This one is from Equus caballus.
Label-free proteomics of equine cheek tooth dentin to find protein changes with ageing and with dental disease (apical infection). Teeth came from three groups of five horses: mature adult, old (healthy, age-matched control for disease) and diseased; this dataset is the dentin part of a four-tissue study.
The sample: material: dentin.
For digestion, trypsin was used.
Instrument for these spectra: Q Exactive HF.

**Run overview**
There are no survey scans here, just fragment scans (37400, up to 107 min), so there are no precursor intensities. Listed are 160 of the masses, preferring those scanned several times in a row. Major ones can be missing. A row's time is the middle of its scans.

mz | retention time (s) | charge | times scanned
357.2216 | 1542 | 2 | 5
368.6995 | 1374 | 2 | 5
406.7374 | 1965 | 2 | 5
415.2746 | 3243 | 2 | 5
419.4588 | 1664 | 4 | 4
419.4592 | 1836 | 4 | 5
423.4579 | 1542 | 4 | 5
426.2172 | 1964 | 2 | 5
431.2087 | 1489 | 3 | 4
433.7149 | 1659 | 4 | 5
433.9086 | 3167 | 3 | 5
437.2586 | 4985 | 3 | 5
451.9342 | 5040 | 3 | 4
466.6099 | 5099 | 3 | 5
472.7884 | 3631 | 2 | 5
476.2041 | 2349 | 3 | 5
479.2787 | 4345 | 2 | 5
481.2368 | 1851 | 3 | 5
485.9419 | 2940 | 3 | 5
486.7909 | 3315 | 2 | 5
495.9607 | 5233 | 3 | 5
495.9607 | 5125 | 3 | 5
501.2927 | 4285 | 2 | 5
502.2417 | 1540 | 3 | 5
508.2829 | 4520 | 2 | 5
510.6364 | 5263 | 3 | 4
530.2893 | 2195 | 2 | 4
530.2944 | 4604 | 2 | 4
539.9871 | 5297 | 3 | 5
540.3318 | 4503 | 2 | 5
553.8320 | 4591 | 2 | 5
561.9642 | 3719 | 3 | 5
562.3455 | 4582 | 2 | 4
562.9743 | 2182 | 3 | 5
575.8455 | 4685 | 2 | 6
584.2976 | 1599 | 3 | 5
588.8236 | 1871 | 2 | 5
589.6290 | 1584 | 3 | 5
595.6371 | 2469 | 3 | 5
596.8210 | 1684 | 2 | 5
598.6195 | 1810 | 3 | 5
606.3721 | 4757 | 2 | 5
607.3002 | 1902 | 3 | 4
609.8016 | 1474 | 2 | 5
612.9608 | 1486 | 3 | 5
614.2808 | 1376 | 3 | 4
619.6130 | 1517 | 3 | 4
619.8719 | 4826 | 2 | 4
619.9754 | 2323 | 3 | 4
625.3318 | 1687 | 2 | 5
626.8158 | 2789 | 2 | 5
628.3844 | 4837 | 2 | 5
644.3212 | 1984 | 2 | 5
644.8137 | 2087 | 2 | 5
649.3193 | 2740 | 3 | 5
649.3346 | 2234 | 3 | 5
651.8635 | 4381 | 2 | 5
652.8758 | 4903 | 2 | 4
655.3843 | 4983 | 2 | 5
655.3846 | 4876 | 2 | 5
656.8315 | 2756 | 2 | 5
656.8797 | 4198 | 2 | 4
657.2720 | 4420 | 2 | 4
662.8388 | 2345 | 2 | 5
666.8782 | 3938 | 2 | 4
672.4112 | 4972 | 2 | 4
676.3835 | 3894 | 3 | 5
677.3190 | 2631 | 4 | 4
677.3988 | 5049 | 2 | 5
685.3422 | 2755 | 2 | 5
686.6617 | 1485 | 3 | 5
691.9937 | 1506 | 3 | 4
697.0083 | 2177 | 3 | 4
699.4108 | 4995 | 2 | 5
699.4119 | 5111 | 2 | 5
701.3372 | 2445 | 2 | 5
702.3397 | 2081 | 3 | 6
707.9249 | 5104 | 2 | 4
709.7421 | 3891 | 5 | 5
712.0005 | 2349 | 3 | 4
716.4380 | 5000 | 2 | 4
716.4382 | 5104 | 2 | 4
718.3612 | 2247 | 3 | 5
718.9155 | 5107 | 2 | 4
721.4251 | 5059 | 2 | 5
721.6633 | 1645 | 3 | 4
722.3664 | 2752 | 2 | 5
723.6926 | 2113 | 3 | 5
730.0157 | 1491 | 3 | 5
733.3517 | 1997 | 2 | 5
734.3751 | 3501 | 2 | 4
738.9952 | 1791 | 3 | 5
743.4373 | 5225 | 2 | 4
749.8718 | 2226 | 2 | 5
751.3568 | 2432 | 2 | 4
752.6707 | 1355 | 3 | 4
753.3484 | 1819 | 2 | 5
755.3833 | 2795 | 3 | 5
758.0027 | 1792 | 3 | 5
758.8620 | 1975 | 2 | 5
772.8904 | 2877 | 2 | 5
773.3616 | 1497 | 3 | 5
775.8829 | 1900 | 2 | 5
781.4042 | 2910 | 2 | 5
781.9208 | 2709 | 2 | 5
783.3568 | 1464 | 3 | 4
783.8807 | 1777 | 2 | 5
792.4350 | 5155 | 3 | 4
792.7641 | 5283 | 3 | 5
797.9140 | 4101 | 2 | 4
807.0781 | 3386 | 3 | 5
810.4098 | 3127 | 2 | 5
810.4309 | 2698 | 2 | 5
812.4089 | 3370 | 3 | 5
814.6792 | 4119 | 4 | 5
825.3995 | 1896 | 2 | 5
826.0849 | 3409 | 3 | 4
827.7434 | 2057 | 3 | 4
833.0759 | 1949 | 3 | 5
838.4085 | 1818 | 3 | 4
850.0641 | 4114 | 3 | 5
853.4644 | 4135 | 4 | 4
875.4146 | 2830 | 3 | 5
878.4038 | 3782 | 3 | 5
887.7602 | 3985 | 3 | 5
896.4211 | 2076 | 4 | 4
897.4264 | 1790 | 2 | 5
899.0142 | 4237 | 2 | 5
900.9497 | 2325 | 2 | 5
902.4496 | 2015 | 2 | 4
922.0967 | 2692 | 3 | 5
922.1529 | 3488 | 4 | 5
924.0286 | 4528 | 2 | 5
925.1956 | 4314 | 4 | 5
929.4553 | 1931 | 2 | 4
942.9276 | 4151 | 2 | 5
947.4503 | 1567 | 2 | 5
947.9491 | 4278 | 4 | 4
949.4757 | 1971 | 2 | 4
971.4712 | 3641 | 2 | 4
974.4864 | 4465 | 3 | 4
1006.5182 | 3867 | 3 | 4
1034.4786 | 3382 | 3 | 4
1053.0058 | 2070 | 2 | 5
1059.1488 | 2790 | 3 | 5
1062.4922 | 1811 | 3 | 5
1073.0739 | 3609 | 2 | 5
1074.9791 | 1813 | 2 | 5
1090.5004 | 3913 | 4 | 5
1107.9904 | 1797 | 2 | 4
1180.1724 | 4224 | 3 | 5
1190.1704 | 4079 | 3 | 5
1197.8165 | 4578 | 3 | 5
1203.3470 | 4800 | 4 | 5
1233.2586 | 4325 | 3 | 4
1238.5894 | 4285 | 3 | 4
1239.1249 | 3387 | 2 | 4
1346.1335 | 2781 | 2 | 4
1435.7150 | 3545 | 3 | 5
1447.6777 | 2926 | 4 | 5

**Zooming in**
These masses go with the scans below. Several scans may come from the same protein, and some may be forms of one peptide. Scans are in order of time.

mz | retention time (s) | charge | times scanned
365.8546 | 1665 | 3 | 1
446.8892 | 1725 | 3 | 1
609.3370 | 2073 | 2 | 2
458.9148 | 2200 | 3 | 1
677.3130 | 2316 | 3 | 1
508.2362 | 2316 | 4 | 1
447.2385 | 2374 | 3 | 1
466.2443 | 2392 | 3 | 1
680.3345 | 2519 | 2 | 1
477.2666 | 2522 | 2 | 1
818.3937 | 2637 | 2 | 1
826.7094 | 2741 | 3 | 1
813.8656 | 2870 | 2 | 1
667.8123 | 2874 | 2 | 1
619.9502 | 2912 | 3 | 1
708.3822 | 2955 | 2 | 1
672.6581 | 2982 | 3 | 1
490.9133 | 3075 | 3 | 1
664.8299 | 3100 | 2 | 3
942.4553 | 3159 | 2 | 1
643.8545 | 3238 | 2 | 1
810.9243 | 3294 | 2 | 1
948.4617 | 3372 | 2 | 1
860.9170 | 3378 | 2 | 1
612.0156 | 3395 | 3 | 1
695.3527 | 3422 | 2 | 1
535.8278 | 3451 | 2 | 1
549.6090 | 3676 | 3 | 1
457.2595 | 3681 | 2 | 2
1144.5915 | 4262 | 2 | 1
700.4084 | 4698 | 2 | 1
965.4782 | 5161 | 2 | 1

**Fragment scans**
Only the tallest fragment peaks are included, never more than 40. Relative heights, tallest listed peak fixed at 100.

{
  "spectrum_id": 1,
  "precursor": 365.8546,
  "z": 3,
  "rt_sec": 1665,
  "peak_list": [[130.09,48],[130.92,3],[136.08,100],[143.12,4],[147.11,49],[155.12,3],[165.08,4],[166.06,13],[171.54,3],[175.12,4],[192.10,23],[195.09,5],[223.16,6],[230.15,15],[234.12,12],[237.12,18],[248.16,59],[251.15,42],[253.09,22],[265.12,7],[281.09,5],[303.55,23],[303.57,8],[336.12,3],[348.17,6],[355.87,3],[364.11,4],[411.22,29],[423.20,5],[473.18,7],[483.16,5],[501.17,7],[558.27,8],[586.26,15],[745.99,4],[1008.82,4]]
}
Fragment assignments: 147.11 y1 +K, 248.16 y2 +T, 411.22 y3 +Y, 251.15 b2 +LH, 586.26 b5 +N(+0.98)YG, 130.09 y1-NH3, 230.15 y2-H2O, 348.17 b3-H2O, 223.16 a2, 558.27 a5, 237.12 YT-CO internal, 253.09 HN(+0.98) internal, 265.12 YT internal, 336.12 N(+0.98)YG internal, 473.18 HN(+0.98)YG internal, 136.08 immonium Y
Call: LHN(+0.98)YGVYTK 0.90

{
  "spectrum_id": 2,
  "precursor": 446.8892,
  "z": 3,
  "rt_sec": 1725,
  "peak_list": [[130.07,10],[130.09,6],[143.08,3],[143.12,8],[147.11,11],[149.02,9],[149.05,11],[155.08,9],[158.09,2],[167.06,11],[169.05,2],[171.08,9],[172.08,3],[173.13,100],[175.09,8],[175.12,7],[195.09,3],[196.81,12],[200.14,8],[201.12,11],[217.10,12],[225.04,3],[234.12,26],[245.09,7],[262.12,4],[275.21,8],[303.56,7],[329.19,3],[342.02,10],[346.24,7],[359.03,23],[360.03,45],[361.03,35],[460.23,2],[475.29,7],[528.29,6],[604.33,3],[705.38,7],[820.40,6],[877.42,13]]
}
Fragment assignments: 147.11 y1 +K, 275.21 y2 +K, 346.24 y3 +A, 475.29 y4 +E, 604.33 y5 +E, 705.38 y6 +T, 820.40 y7 +D, 877.42 y8 +G, 201.12 b2 +SI, 130.09 y1-NH3, 173.13 a2
Call: SINFGDTEEAKK 0.99

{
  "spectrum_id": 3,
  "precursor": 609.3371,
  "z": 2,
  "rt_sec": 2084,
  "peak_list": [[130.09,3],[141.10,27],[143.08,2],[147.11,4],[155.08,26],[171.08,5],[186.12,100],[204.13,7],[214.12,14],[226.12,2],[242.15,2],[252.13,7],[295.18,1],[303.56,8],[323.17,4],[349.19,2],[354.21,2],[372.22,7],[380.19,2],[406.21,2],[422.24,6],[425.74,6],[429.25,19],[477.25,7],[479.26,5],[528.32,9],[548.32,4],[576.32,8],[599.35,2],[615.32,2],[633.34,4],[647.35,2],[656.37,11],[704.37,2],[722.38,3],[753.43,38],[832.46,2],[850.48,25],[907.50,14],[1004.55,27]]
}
Fragment assignments: 147.11 y1 +K, 204.13 y2 +G, 429.25 y4 +PQ, 155.08 b2 +GP, 252.13 b3 +P, 406.21 b5 +GP, 477.25 b6 +A, 633.34 b8 +GV, 130.09 y1-NH3, 186.12 y2-H2O, 615.32 b8-H2O
Call: GPPGPAGVVGPQGK 0.95

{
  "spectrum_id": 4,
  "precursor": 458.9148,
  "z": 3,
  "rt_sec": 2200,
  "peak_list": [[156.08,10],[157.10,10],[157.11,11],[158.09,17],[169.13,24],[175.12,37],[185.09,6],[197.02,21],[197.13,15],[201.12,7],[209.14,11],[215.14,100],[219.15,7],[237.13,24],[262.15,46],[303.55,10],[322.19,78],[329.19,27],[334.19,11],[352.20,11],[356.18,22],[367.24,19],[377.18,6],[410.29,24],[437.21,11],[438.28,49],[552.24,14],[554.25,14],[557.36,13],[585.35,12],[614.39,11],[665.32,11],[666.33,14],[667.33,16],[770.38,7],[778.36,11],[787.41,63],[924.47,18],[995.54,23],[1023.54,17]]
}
Fragment assignments: 215.14 y2 +PV, 352.20 y3 +H, 367.24 b3 +RPI, 438.28 b4 +A, 585.35 b5 +F, 787.41 b7 +SD, 924.47 b8 +H, 1023.54 b9 +V, 197.13 y2-H2O, 334.19 y3-H2O, 237.13 b2-NH3, 175.12 b3-H2O²⁺, 770.38 b7-NH3, 410.29 a4, 557.36 a5, 995.54 a9
Call: RPIAFSDHVHPV 0.99

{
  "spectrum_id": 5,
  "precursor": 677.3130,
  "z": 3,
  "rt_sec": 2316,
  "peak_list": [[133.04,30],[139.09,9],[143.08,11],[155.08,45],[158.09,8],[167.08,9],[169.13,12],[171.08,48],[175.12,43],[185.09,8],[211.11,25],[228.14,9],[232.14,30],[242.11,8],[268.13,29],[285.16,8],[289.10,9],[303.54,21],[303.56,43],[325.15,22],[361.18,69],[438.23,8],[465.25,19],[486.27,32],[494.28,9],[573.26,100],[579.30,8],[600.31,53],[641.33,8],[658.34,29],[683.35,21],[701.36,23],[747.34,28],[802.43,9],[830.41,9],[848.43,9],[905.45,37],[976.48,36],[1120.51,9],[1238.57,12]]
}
Fragment assignments: 175.12 y1 +R, 232.14 y2 +G, 361.18 y3 +E, 573.26 y5 +PD, 701.36 y6 +K, 848.43 y7 +F, 905.45 y8 +G, 976.48 y9 +A, 486.27 b4, 600.31 b5 +N, 747.34 b6 +M(+15.99), 158.09 y1-NH3, 683.35 y6-H2O, 830.41 y7-H2O, 289.10 C(+57.02)AG internal, 133.04 immonium C(cam)
Call: RITDNM(+15.99)FC(+57.02)AGFKPDEGR 0.99

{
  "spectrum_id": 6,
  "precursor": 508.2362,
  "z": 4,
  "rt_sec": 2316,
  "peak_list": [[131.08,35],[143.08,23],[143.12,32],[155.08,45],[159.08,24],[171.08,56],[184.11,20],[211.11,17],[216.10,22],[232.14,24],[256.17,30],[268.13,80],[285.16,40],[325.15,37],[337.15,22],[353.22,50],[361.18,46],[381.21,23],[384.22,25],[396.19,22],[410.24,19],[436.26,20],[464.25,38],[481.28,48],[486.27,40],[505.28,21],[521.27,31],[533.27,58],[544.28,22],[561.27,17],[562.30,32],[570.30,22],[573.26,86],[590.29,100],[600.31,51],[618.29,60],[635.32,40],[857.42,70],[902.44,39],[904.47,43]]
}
Same neutral mass as scan 5, at another charge and at about the same time. Recurring here: that scan's b4, b5, y2, y3 and y5.
Fragment assignments: 232.14 y2 +GR, 361.18 y3 +E, 573.26 y5 +PD, 486.27 b4, 600.31 b5 +N
Call: RITDNM(+15.99)FC(+57.02)AGFKPDEGR 0.85

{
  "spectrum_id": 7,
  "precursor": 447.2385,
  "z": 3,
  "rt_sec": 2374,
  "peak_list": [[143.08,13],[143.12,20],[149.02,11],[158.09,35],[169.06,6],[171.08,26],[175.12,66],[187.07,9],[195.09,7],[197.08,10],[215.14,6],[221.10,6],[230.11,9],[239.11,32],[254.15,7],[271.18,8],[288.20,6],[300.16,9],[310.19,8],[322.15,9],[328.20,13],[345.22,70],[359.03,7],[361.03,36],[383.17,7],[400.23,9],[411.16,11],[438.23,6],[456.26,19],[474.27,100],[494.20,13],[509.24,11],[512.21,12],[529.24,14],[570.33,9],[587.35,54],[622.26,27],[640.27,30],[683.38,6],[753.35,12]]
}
Fragment assignments: 175.12 y1 +R, 288.20 y2 +L, 345.22 y3 +G, 474.27 y4 +E, 587.35 y5 +L, 411.16 b4, 512.21 b5 +T, 640.27 b6 +Q, 753.35 b7 +I, 158.09 y1-NH3, 271.18 y2-NH3, 328.20 y3-NH3, 456.26 y4-H2O, 494.20 b5-H2O, 622.26 b6-H2O, 383.17 a4, 169.06 EG-H2O internal, 187.07 EG internal, 221.10 TH-H2O internal, 230.11 TQ internal, 239.11 TH internal, 300.16 LEG internal
Call: GDTHTQILEGLR 0.99

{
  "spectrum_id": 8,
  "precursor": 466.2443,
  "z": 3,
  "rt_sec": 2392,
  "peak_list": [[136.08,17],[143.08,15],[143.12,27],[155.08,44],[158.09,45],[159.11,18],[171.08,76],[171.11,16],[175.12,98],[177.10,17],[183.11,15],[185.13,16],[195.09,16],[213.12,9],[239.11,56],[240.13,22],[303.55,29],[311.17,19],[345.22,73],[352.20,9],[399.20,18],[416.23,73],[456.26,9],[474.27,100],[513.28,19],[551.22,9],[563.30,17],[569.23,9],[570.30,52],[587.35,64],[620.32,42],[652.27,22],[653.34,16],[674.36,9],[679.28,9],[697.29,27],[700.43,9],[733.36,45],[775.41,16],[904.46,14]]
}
Relative to scan 7, the neutral mass is about 57.02 Da heavier. Recurring here: scan 7's y1, y3, y4 and y5. Shifted by that mass: scan 7's b5 to 569.23, b6 to 697.29.
Fragment assignments: 175.12 y1 +R, 345.22 y3 +GL, 474.27 y4 +E, 587.35 y5 +L, 700.43 y6 +I, 569.23 b5, 697.29 b6 +Q, 158.09 y1-NH3, 456.26 y4-H2O, 551.22 b5-H2O, 679.28 b6-H2O
Call: (+57.02)-GDTHTQILEGLR 0.50; else GDTH(+57.02)TQILEGLR 0.20
The fragments leave the site open.

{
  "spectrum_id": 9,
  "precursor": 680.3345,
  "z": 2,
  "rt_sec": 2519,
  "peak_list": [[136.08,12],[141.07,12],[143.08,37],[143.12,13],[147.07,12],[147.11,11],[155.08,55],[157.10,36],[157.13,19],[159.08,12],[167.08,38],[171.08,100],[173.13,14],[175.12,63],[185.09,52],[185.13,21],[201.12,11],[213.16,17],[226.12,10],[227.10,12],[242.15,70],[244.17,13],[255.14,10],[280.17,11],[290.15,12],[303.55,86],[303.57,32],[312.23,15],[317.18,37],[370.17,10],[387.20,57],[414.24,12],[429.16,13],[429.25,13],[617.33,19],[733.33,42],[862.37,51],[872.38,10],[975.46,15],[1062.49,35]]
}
Fragment assignments: 175.12 y1 +R, 290.15 y2 +D, 387.20 y3 +P, 733.33 y6 +SC(+57.02)V, 862.37 y7 +E, 975.46 y8 +L, 1062.49 y9 +S, 201.12 b2 +LS, 370.17 y3-NH3, 280.17 b3-H2O, 173.13 a2
Call: LSPSLESC(+57.02)VPDR 0.99

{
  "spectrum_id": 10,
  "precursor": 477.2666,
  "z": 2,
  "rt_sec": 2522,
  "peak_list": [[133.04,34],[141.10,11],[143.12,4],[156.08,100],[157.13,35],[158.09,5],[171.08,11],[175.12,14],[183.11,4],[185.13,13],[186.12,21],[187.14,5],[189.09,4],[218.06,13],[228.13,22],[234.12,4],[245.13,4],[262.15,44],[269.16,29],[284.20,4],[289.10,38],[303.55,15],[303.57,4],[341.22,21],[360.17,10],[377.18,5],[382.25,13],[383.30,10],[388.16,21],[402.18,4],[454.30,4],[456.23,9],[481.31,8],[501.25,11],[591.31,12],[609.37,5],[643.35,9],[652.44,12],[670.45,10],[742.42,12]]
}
Fragment assignments: 156.08 y1 +H, 269.16 y2 +I, 382.25 y3 +L, 481.31 y4 +V, 609.37 y6 +GA, 185.13 b2 +LA, 402.18 b4 +C(+57.02)G, 157.13 a2, 228.13 GAV internal, 284.20 AVL internal, 289.10 AC(+57.02)G internal, 341.22 GAVL internal, 388.16 C(+57.02)GAV internal, 133.04 immonium C(cam)
Call: LAC(+57.02)GAVLIH 0.99

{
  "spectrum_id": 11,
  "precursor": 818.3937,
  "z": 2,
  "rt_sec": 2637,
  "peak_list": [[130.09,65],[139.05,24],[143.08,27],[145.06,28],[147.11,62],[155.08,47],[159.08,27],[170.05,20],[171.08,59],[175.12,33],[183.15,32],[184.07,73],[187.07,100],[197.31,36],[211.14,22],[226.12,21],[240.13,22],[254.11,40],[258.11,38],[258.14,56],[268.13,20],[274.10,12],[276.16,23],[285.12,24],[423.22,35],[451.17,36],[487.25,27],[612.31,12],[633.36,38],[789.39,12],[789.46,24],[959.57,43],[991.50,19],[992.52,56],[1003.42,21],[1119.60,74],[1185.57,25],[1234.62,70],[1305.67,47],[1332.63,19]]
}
Fragment assignments: 147.11 y1 +K, 276.16 y2 +E, 423.22 y3 +F, 633.36 y5 +PL, 789.46 y6 +R, 959.57 y8 +GL, 1119.60 y9 +C(+57.02), 1234.62 y10 +D, 1305.67 y11 +A, 145.06 b2 +GS, 1003.42 b10, 130.09 y1-NH3, 258.14 y2-H2O, 184.07 b3-H2O, 159.08 GE-CO internal, 183.15 PL-CO internal, 187.07 GE internal, 211.14 PL internal, 258.11 GEA internal, 274.10 SGE internal
Call: GSGEADC(+57.02)GLRPLFEK 0.99

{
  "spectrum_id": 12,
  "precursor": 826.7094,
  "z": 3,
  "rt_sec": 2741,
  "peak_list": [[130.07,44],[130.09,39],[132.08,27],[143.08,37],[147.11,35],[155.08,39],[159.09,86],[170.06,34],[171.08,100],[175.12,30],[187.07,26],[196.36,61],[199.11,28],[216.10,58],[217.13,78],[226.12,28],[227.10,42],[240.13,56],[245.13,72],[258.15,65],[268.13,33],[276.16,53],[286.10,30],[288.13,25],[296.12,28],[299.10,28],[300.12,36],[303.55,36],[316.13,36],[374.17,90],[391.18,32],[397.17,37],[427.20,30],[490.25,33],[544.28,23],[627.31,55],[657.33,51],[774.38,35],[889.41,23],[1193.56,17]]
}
Fragment assignments: 147.11 y1 +K, 276.16 y2 +E, 391.18 y3 +D, 490.25 y4 +V, 627.31 y5 +H, 774.38 y6 +F, 889.41 y7 +D, 316.13 b2 +WE, 130.09 y1-NH3, 258.15 y2-H2O, 427.20 b3-NH3, 288.13 a2, 374.17 PFE internal, 159.09 immonium W
Call: WEKPFEPESTTEQDFHVDEK 0.90

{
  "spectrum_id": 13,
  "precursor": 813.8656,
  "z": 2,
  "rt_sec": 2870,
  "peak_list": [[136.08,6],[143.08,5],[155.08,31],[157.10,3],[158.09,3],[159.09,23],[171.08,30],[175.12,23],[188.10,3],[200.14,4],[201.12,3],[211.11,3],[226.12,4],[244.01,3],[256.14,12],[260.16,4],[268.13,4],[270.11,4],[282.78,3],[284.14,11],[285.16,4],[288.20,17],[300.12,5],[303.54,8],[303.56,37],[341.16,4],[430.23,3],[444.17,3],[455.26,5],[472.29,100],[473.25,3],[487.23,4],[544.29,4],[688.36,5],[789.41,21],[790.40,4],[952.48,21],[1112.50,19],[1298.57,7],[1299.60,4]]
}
Fragment assignments: 175.12 y1 +R, 472.29 y4 +PTV, 688.36 y6 +TD, 789.41 y7 +T, 952.48 y8 +Y, 1112.50 y9 +C(+57.02), 158.09 y1-NH3, 455.26 y4-NH3, 155.08 GP internal, 201.12 TV internal, 256.14 PW-CO internal, 284.14 PW internal, 341.16 GPW internal, 444.17 PWC(+57.02) internal, 136.08 immonium Y, 159.09 immonium W
Call: SSGPWC(+57.02)YTTDPTVR 0.99

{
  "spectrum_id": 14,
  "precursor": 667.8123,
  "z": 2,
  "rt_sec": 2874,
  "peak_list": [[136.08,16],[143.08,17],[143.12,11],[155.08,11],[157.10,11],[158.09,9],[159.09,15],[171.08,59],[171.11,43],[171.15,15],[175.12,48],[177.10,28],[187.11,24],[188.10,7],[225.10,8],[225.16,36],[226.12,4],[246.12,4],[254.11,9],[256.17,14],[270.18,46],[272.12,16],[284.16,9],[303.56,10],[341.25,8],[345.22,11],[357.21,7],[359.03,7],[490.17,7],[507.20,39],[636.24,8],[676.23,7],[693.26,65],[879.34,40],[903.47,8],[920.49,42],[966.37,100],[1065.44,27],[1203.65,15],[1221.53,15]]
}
Fragment assignments: 175.12 y1 +R, 507.20 y4 +GC(+57.02)D, 636.24 y5 +E, 693.26 y6 +G, 879.34 y7 +W, 966.37 y8 +S, 1065.44 y9 +V, 1221.53 y11 +GV, 171.11 b2 +IG, 270.18 b3 +V, 158.09 y1-NH3, 490.17 y4-NH3, 676.23 y6-NH3, 143.12 a2, 157.10 GV internal, 187.11 VS internal, 256.17 GVV internal, 159.09 immonium W
Call: IGVVSWGEGC(+57.02)DR 0.99

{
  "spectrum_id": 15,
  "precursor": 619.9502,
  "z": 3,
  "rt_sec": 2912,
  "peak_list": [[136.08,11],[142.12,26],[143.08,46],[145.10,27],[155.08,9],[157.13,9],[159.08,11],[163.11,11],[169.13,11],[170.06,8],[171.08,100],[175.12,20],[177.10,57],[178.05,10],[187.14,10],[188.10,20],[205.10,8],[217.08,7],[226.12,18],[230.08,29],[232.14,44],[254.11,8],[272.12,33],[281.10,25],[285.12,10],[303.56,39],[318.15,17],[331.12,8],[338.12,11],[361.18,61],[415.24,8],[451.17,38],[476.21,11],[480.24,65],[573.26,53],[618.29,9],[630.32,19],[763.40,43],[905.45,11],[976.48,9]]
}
Against scan 6, this peptide measures about 172.09 Da lighter. Shared peaks include that scan's y2, y3 and y5.
Fragment assignments: 175.12 y1 +R, 232.14 y2 +G, 361.18 y3 +E, 476.21 y4 +D, 573.26 y5 +P, 905.45 y8 +GFK, 976.48 y9 +A, 187.14 a2, 331.12 TDN internal
Call: ITDNMFC(+57.02)AGFKPDEGR 0.90

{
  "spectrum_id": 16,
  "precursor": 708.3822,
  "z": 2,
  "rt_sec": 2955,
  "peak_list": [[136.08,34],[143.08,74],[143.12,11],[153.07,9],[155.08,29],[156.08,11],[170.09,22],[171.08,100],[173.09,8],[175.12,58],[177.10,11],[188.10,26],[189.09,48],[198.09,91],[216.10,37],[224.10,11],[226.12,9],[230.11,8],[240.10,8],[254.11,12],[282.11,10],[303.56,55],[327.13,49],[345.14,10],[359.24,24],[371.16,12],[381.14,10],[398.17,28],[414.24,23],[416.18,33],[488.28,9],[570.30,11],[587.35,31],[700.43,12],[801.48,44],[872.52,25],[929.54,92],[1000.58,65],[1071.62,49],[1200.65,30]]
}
Fragment assignments: 175.12 y1 +R, 359.24 y3 +AI, 488.28 y4 +E, 587.35 y5 +V, 700.43 y6 +I, 801.48 y7 +T, 872.52 y8 +A, 929.54 y9 +G, 1000.58 y10 +A, 1071.62 y11 +A, 1200.65 y12 +E, 216.10 b2 +(+57.02)-GT, 345.14 b3 +E, 416.18 b4 +A, 198.09 b2-H2O, 327.13 b3-H2O, 398.17 b4-H2O, 188.10 a2, 143.08 AA internal, 155.08 AT-H2O internal, 173.09 AT internal, 230.11 GAT internal
Call: (+57.02)-GTEAAGATIVEAIR 0.60

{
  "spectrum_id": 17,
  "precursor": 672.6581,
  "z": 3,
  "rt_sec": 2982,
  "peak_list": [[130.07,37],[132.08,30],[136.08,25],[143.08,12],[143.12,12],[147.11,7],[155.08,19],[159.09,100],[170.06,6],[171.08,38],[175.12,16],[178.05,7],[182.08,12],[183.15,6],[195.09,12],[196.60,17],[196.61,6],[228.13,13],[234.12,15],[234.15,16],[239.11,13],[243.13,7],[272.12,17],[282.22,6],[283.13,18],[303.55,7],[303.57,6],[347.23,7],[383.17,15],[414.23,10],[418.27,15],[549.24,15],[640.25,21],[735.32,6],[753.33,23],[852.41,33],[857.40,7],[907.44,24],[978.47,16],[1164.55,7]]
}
Fragment assignments: 147.11 y1 +K, 234.15 y2 +S, 347.23 y3 +L, 418.27 y4 +A, 907.44 y9, 978.47 y10 +A, 1164.55 y11 +W, 239.11 b2 +TH, 383.17 b4 +GS, 640.25 b6 +PC(+57.02), 753.33 b7 +L, 852.41 b8 +V, 735.32 b14²⁺, 195.09 HG internal, 272.12 AEA internal, 159.09 immonium W
Call: THGSPC(+57.02)LVWASSDAEALSK 0.99

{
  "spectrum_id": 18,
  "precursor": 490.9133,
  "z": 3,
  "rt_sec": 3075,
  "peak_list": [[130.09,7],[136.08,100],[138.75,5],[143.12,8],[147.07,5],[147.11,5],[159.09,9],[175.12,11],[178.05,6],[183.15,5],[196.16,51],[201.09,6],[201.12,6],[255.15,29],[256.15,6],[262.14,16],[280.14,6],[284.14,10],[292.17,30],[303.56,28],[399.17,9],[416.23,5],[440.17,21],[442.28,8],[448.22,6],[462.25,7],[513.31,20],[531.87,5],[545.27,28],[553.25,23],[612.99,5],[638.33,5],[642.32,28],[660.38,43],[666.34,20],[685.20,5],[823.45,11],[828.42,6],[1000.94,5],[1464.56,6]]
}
Fragment assignments: 147.11 y1 +K, 262.14 y2 +D, 448.22 y3 +W, 545.27 y4 +P, 642.32 y5 +P, 280.14 b3 +AAH, 440.17 b4 +C(+57.02), 553.25 b5 +L, 666.34 b6 +L, 130.09 y1-NH3, 256.15 PW-CO internal, 284.14 PW internal, 399.17 PWD internal, 136.08 immonium Y, 159.09 immonium W
Call: AAHC(+57.02)LLYPPWDK 0.99

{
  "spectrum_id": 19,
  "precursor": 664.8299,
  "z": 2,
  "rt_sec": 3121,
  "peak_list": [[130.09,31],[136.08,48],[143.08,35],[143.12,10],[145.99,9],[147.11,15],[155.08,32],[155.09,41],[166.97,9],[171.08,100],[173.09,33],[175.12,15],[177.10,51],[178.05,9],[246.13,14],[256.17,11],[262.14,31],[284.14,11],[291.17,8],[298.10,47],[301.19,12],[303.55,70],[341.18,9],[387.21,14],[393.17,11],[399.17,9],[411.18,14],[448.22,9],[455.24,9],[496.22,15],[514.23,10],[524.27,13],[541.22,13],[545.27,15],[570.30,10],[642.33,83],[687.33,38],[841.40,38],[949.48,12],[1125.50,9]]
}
Relative to scan 18, this peptide measures about 142.07 Da lighter. Recurring here: that scan's y1, y2, y3, y4 and y5. Shifted by that mass: scan 18's b4 to 298.10 (b2 here), b5 to 411.18 (b3 here), b6 to 524.27 (b4 here).
Fragment assignments: 147.11 y1 +K, 262.14 y2 +D, 448.22 y3 +W, 545.27 y4 +P, 642.33 y5 +P, 298.10 b2 +HC(+57.02), 411.18 b3 +L, 524.27 b4 +L, 687.33 b5 +Y, 130.09 y1-NH3, 393.17 b3-H2O, 387.21 C(+57.02)LL internal, 399.17 PWD internal, 496.22 PPWD internal, 136.08 immonium Y
Call: HC(+57.02)LLYPPWDK 0.99

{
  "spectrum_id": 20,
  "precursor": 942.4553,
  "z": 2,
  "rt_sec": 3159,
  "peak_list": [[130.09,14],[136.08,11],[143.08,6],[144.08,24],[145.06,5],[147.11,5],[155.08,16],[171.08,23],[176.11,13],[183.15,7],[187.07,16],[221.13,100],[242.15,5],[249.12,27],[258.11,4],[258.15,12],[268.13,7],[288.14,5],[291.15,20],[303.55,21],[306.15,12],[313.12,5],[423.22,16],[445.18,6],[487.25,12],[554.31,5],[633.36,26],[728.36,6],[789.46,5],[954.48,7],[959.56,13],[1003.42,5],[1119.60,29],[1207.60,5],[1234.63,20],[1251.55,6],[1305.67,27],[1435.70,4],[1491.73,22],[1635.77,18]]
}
Relative to scan 11, this peptide measures about 248.12 Da heavier. Recurring here: scan 11's y1, y3, y5, y6, y8, y9, y10 and y11. Shifted by that mass: that scan's b10 to 1251.55 (b12 here).
Fragment assignments: 147.11 y1 +K, 423.22 y3 +FE, 633.36 y5 +PL, 789.46 y6 +R, 959.56 y8 +GL, 1119.60 y9 +C(+57.02), 1234.63 y10 +D, 1305.67 y11 +A, 1491.73 y13 +GE, 1635.77 y15 +GS, 249.12 b2 +TF, 306.15 b3 +G, 1251.55 b12, 130.09 y1-NH3, 258.15 y2-H2O, 288.14 b3-H2O, 221.13 a2, 145.06 GS internal, 187.07 GE internal, 258.11 GEA internal
Call: TFGSGEADC(+57.02)GLRPLFEK 0.99

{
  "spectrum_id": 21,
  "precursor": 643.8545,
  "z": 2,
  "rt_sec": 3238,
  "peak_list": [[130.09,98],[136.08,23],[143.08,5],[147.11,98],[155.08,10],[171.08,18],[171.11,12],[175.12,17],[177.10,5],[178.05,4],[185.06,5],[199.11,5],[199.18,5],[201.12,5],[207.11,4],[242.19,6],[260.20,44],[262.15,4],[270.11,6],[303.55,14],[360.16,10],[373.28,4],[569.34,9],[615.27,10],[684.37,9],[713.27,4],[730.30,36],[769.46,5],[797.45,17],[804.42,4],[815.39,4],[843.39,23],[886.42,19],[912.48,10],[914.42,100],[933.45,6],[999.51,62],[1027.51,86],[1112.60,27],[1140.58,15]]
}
Fragment assignments: 147.11 y1 +K, 260.20 y2 +L, 373.28 y3 +L, 615.27 b5, 730.30 b6 +D, 843.39 b7 +I, 914.42 b8 +A, 1027.51 b9 +L, 1140.58 b10 +L, 130.09 y1-NH3, 242.19 y2-H2O, 713.27 b6-NH3, 815.39 a7, 886.42 a8, 999.51 a9, 1112.60 a10
Call: DN(+0.98)LDRDIALLK 0.95

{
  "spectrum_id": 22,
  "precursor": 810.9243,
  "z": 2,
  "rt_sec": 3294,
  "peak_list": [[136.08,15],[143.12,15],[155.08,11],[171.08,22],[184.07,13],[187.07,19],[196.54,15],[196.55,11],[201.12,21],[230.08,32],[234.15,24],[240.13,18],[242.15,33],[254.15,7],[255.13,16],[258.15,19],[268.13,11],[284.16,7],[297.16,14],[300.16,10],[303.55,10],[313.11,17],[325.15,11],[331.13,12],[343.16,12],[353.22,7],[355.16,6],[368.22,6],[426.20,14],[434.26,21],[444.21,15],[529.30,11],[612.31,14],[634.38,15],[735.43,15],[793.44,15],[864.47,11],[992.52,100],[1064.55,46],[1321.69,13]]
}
Fragment assignments: 234.15 y2 +SK, 434.26 y4 +TV, 634.38 y6 +SL, 735.43 y7 +T, 864.47 y8 +E, 1064.55 y10 +AE, 1321.69 y13 +SGI, 187.07 b2 +AD, 300.16 b3 +L, 444.21 b5 +SG, 426.20 b5-H2O, 240.13 LSG-H2O internal, 242.15 GIA internal, 258.15 LSG internal
Call: ADLSGIAEETSLTVSK 0.99

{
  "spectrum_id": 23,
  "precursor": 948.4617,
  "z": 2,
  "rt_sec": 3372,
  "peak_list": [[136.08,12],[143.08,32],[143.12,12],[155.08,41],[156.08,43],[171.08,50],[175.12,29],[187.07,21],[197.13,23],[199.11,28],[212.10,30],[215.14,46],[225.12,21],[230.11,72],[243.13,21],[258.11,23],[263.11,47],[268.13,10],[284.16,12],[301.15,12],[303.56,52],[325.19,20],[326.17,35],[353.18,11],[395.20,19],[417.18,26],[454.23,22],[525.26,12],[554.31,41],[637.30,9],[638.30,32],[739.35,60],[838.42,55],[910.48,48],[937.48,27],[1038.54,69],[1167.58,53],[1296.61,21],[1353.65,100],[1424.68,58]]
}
Fragment assignments: 175.12 y1 +R, 395.20 y3 +GY, 638.30 y5 +GW, 739.35 y6 +T, 838.42 y7 +V, 937.48 y8 +V, 1038.54 y9 +T, 1167.58 y10 +E, 1296.61 y11 +Q(+0.98), 1353.65 y12 +G, 1424.68 y13 +A, 243.13 b2 +EL, 225.12 b2-H2O, 326.17 b3-H2O, 454.23 b4-H2O, 525.26 b5-H2O, 215.14 a2, 187.07 GQ(+0.98) internal, 212.10 TQ-H2O internal, 230.11 TQ internal, 258.11 AGQ(+0.98) internal, 301.15 TQA internal, 136.08 immonium Y
Call: ELTQAGQ(+0.98)ETVVTGWGYR 0.99

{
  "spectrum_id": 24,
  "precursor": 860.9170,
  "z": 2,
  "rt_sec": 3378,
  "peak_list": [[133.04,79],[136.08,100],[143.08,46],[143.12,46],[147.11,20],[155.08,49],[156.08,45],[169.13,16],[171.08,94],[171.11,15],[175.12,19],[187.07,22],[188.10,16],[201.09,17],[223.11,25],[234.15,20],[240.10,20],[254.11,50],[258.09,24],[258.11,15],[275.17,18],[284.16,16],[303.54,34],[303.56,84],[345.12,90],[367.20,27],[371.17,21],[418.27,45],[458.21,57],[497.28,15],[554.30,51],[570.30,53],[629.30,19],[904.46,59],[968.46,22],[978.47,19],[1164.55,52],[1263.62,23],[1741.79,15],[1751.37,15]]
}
Compared with scan 17, the neutral mass is about 295.13 Da lighter. The peaks in common include that scan's y1, y2, y4, y10 and y11. Moved by the same mass: scan 17's b6 to 345.12 (b3 here), b7 to 458.21 (b4 here).
Fragment assignments: 147.11 y1 +K, 234.15 y2 +S, 418.27 y4 +AL, 978.47 y10, 1164.55 y11 +W, 1263.62 y12 +V, 345.12 b3 +SPC(+57.02), 458.21 b4 +L, 371.17 PC(+57.02)L internal, 133.04 immonium C(cam)
Call: SPC(+57.02)LVWASSDAEALSK 0.90

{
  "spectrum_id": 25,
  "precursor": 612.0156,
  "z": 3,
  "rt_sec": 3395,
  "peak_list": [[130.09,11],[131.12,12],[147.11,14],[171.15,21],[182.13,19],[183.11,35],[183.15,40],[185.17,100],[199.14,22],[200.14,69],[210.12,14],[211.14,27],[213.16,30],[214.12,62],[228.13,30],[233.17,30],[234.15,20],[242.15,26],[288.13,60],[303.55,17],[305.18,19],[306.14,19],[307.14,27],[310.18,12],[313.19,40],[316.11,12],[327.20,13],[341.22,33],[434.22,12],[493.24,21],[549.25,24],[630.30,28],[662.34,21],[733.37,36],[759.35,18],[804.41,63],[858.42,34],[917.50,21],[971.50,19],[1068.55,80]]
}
Fragment assignments: 147.11 y1 +K, 307.14 y2 +C(+57.02), 493.24 y4 +SV, 630.30 y5 +H, 759.35 y6 +E, 858.42 y7 +V, 971.50 y8 +I, 1068.55 y9 +P, 213.16 b2 +VL, 341.22 b3 +Q, 130.09 y1-NH3, 185.17 a2, 313.19 VVN internal, 327.20 QVV internal
Call: VLQVVNLPIVEHSVC(+57.02)K 0.99

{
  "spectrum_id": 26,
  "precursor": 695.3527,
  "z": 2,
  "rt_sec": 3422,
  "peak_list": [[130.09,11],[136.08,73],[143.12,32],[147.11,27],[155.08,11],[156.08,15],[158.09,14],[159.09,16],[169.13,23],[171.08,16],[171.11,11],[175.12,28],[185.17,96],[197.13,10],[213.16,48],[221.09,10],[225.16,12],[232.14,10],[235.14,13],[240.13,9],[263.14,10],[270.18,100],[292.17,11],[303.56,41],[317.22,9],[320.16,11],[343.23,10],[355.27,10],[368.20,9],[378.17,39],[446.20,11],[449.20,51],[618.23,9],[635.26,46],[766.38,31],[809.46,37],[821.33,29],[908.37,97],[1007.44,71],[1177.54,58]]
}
Fragment assignments: 175.12 y1 +R, 232.14 y2 +G, 635.26 y6, 821.33 y7 +W, 908.37 y8 +S, 1007.44 y9 +V, 1177.54 y11 +GL, 213.16 b2 +LV, 270.18 b3 +G, 158.09 y1-NH3, 618.23 y6-NH3, 185.17 a2, 143.12 GL-CO internal, 171.11 GL internal, 159.09 immonium W
Call: LVGLVSWGEGC(+57.02)GR 0.99

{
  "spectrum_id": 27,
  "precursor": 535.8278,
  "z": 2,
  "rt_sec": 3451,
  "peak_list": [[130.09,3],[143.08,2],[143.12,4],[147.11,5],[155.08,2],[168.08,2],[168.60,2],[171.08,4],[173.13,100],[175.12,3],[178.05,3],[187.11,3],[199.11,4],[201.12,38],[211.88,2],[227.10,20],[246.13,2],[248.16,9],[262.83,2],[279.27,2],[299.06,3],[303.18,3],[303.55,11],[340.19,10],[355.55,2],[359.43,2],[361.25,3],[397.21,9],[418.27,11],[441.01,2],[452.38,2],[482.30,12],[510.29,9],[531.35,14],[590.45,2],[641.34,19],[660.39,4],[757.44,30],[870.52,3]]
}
Fragment assignments: 147.11 y1 +K, 248.16 y2 +T, 361.25 y3 +I, 418.27 y4 +G, 531.35 y5 +L, 660.39 y6 +E, 757.44 y7 +P, 870.52 y8 +L, 201.12 b2 +SI, 130.09 y1-NH3, 173.13 a2, 199.11 PE-CO internal, 227.10 PE internal, 340.19 LPE internal, 397.21 PELG internal, 510.29 PELGI internal
Call: SILPELGITK 0.99

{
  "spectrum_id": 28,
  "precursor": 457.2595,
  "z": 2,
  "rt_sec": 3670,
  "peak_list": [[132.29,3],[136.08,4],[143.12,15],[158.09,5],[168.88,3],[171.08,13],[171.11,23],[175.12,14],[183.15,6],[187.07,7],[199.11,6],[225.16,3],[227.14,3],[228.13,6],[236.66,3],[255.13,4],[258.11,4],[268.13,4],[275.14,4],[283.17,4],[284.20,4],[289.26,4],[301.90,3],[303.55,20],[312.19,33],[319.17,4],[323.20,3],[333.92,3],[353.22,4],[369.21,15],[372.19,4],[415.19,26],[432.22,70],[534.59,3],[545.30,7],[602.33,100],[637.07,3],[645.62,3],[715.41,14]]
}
Fragment assignments: 175.12 y1 +R, 545.30 y5, 602.33 y6 +G, 715.41 y7 +L, 199.11 b2 +(+42.01)-GV, 312.19 b3 +L, 369.21 b4 +G, 158.09 y1-NH3, 171.11 a2, 284.20 a3
Call: (+42.01)-GVLGSVPSR 0.45

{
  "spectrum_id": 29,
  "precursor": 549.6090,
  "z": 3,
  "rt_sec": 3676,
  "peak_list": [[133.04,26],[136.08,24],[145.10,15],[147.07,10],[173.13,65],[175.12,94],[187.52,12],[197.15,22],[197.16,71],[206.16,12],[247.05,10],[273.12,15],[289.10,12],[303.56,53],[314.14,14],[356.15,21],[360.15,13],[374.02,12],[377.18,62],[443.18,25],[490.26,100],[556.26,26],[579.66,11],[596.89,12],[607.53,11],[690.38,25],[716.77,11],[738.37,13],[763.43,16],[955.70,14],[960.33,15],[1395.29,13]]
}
Fragment assignments: 175.12 y1 +R, 377.18 y3 +SD, 490.26 y4 +I, 690.38 y6 +SL, 314.14 b3 +SPQ(+0.98), 443.18 b4 +E, 556.26 b5 +L, 273.12 y2-NH3, 360.15 y3-NH3, 289.10 C(+57.02)GA internal, 356.15 PQ(+0.98)E internal, 133.04 immonium C(cam)
Call: SPQ(+0.98)ELLC(+57.02)GASLISDR 0.95

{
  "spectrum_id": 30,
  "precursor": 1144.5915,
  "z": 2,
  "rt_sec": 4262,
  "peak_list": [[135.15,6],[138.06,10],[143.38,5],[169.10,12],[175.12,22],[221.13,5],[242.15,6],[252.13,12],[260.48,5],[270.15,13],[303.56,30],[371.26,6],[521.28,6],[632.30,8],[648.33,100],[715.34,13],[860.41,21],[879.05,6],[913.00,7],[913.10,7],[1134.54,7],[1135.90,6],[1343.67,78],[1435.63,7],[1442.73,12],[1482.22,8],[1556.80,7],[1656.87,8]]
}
Fragment assignments: 175.12 y1 +R, 648.33 y6, 860.41 y8 +PD, 1343.67 y12, 1442.73 y13 +V, 1656.87 y15 +TI, 169.10 b2 +PA, 270.15 b3 +T, 632.30 b6 +FSQ, 252.13 b3-H2O, 715.34 b7-H2O, 242.15 a3
Call: PATFSQTIVPIC(+57.02)LPDSGLSER 0.90

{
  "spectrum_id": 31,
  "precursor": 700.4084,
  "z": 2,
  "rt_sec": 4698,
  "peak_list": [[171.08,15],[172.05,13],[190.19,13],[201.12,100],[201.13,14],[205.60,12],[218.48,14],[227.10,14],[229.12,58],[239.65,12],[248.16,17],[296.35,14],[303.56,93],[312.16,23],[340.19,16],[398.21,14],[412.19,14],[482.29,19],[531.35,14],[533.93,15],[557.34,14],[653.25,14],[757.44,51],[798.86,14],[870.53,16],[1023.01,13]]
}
Compared with scan 27, the neutral mass is about 329.16 Da heavier. Recurring here: scan 27's y2, y5, y7 and y8.
Fragment assignments: 248.16 y2 +TK, 531.35 y5 +LGI, 757.44 y7 +PE, 870.53 y8 +L, 229.12 b2 +DL, 312.16 b3-H2O, 201.12 a2, 227.10 PE internal, 340.19 LPE internal
Call: DLTSILPELGITK 0.90

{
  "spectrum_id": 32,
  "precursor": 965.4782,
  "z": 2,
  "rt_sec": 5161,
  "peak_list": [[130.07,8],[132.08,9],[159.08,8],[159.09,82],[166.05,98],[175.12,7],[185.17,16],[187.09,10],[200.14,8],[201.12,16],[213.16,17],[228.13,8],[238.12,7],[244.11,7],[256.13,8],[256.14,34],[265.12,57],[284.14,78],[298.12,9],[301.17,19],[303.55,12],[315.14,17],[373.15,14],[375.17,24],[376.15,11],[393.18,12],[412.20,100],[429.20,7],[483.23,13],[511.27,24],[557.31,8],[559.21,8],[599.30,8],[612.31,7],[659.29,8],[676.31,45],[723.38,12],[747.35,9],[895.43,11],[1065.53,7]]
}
Fragment assignments: 166.05 y1 +M(+15.99), 265.12 y2 +V, 393.18 y3 +Q, 676.31 y5 +PW, 747.35 y6 +A, 213.16 b2 +IV, 201.12 y2-CH4SO, 375.17 y3-H2O, 376.15 y3-NH3, 612.31 y5-CH4SO, 659.29 y5-NH3, 185.17 a2, 200.14 QV-CO internal, 228.13 QV internal, 244.11 GW internal, 256.14 PW-CO internal, 284.14 PW internal, 315.14 WQ internal, 373.15 EGW internal, 412.20 PWQ internal, 429.20 DAEL internal, 483.23 APWQ internal, 511.27 PWQV internal, 159.09 immonium W
Call: IVEGWDAELGLAPWQVM(+15.99) 0.90

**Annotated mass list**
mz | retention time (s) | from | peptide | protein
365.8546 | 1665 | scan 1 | LHN(+0.98)YGVYTK | PROC
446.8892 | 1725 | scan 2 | SINFGDTEEAKK | SERPINA1
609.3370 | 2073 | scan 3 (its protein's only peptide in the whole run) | GPPGPAGVVGPQGK | COL5A3 (rests on one peptide)
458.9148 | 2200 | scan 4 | RPIAFSDHVHPV | Prothrombin (F7BFJ1)
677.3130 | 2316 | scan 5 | RITDNM(+15.99)FC(+57.02)AGFKPDEGR | Prothrombin (F7BFJ1)
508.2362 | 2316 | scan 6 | RITDNM(+15.99)FC(+57.02)AGFKPDEGR | Prothrombin (F7BFJ1)
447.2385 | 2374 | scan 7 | GDTHTQILEGLR | SERPINA1
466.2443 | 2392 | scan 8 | (+57.02)-GDTHTQILEGLR (uncertain) | SERPINA1, if the peptide is right
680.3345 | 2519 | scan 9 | LSPSLESC(+57.02)VPDR | Prothrombin (F7BFJ1)
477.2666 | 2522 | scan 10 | LAC(+57.02)GAVLIH | PROC
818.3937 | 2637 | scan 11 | GSGEADC(+57.02)GLRPLFEK | Prothrombin (F7BFJ1)
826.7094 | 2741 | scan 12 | WEKPFEPESTTEQDFHVDEK | SERPINA1
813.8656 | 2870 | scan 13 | SSGPWC(+57.02)YTTDPTVR | Prothrombin (F7BFJ1)
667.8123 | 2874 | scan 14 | IGVVSWGEGC(+57.02)DR | Prothrombin (F7BFJ1)
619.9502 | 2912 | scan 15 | ITDNMFC(+57.02)AGFKPDEGR | Prothrombin (F7BFJ1)
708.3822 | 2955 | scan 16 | (+57.02)-GTEAAGATIVEAIR (uncertain) | SERPINA1, if the peptide is right
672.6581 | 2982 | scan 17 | THGSPC(+57.02)LVWASSDAEALSK | Prothrombin (F7BFJ1)
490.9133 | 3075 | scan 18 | AAHC(+57.02)LLYPPWDK | Prothrombin (F7BFJ1)
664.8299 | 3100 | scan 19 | HC(+57.02)LLYPPWDK | Prothrombin (F7BFJ1)
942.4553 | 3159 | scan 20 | TFGSGEADC(+57.02)GLRPLFEK | Prothrombin (F7BFJ1)
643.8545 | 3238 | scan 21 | DN(+0.98)LDRDIALLK | Prothrombin (F7BFJ1)
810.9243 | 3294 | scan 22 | ADLSGIAEETSLTVSK | a variant or close relative of SERPINA1
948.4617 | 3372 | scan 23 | ELTQAGQ(+0.98)ETVVTGWGYR | PROC
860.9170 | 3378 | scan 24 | SPC(+57.02)LVWASSDAEALSK | Prothrombin (F7BFJ1)
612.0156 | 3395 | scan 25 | VLQVVNLPIVEHSVC(+57.02)K | Prothrombin (F7BFJ1)
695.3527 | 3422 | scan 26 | LVGLVSWGEGC(+57.02)GR | PROC
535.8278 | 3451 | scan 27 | SILPELGITK | SERPINA1
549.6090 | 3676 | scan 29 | SPQ(+0.98)ELLC(+57.02)GASLISDR | Prothrombin (F7BFJ1)
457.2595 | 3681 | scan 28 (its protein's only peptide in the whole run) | (+42.01)-GVLGSVPSR (only a guess) | ZNF606, if the peptide is right (rests on one peptide)
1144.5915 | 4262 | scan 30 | PATFSQTIVPIC(+57.02)LPDSGLSER | PROC
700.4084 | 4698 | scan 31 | DLTSILPELGITK | SERPINA1
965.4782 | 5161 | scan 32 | IVEGWDAELGLAPWQVM(+15.99) | Prothrombin (F7BFJ1)

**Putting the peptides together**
- Scans 1, 10, 23, 26 and 30: 5 peptides of Vitamin K-dependent protein C (PROC, A0A5F5PZL5). These scans cover residues 460-468, 532-569 and 636-657 of its 681 residues.
- Scans 2, 7, 12, 22, 27 and 31: 6 peptides of Serpin family A member 1 (SERPINA1, A0A5F5PRE7) or of its close relatives. Scan 8 may belong here too.
- Scans 4, 5, 6, 9, 11, 13, 14, 15, 17, 18, 19, 20, 21, 24, 25, 29 and 32: 16 peptides of Prothrombin (F2, F7BFJ1). These scans cover residues 165-178, 206-217, 229-247, 328-344, 364-380, 385-399, 404-415, 457-467, 470-481, 522-537, 543-559 and 585-596 of its 622 residues.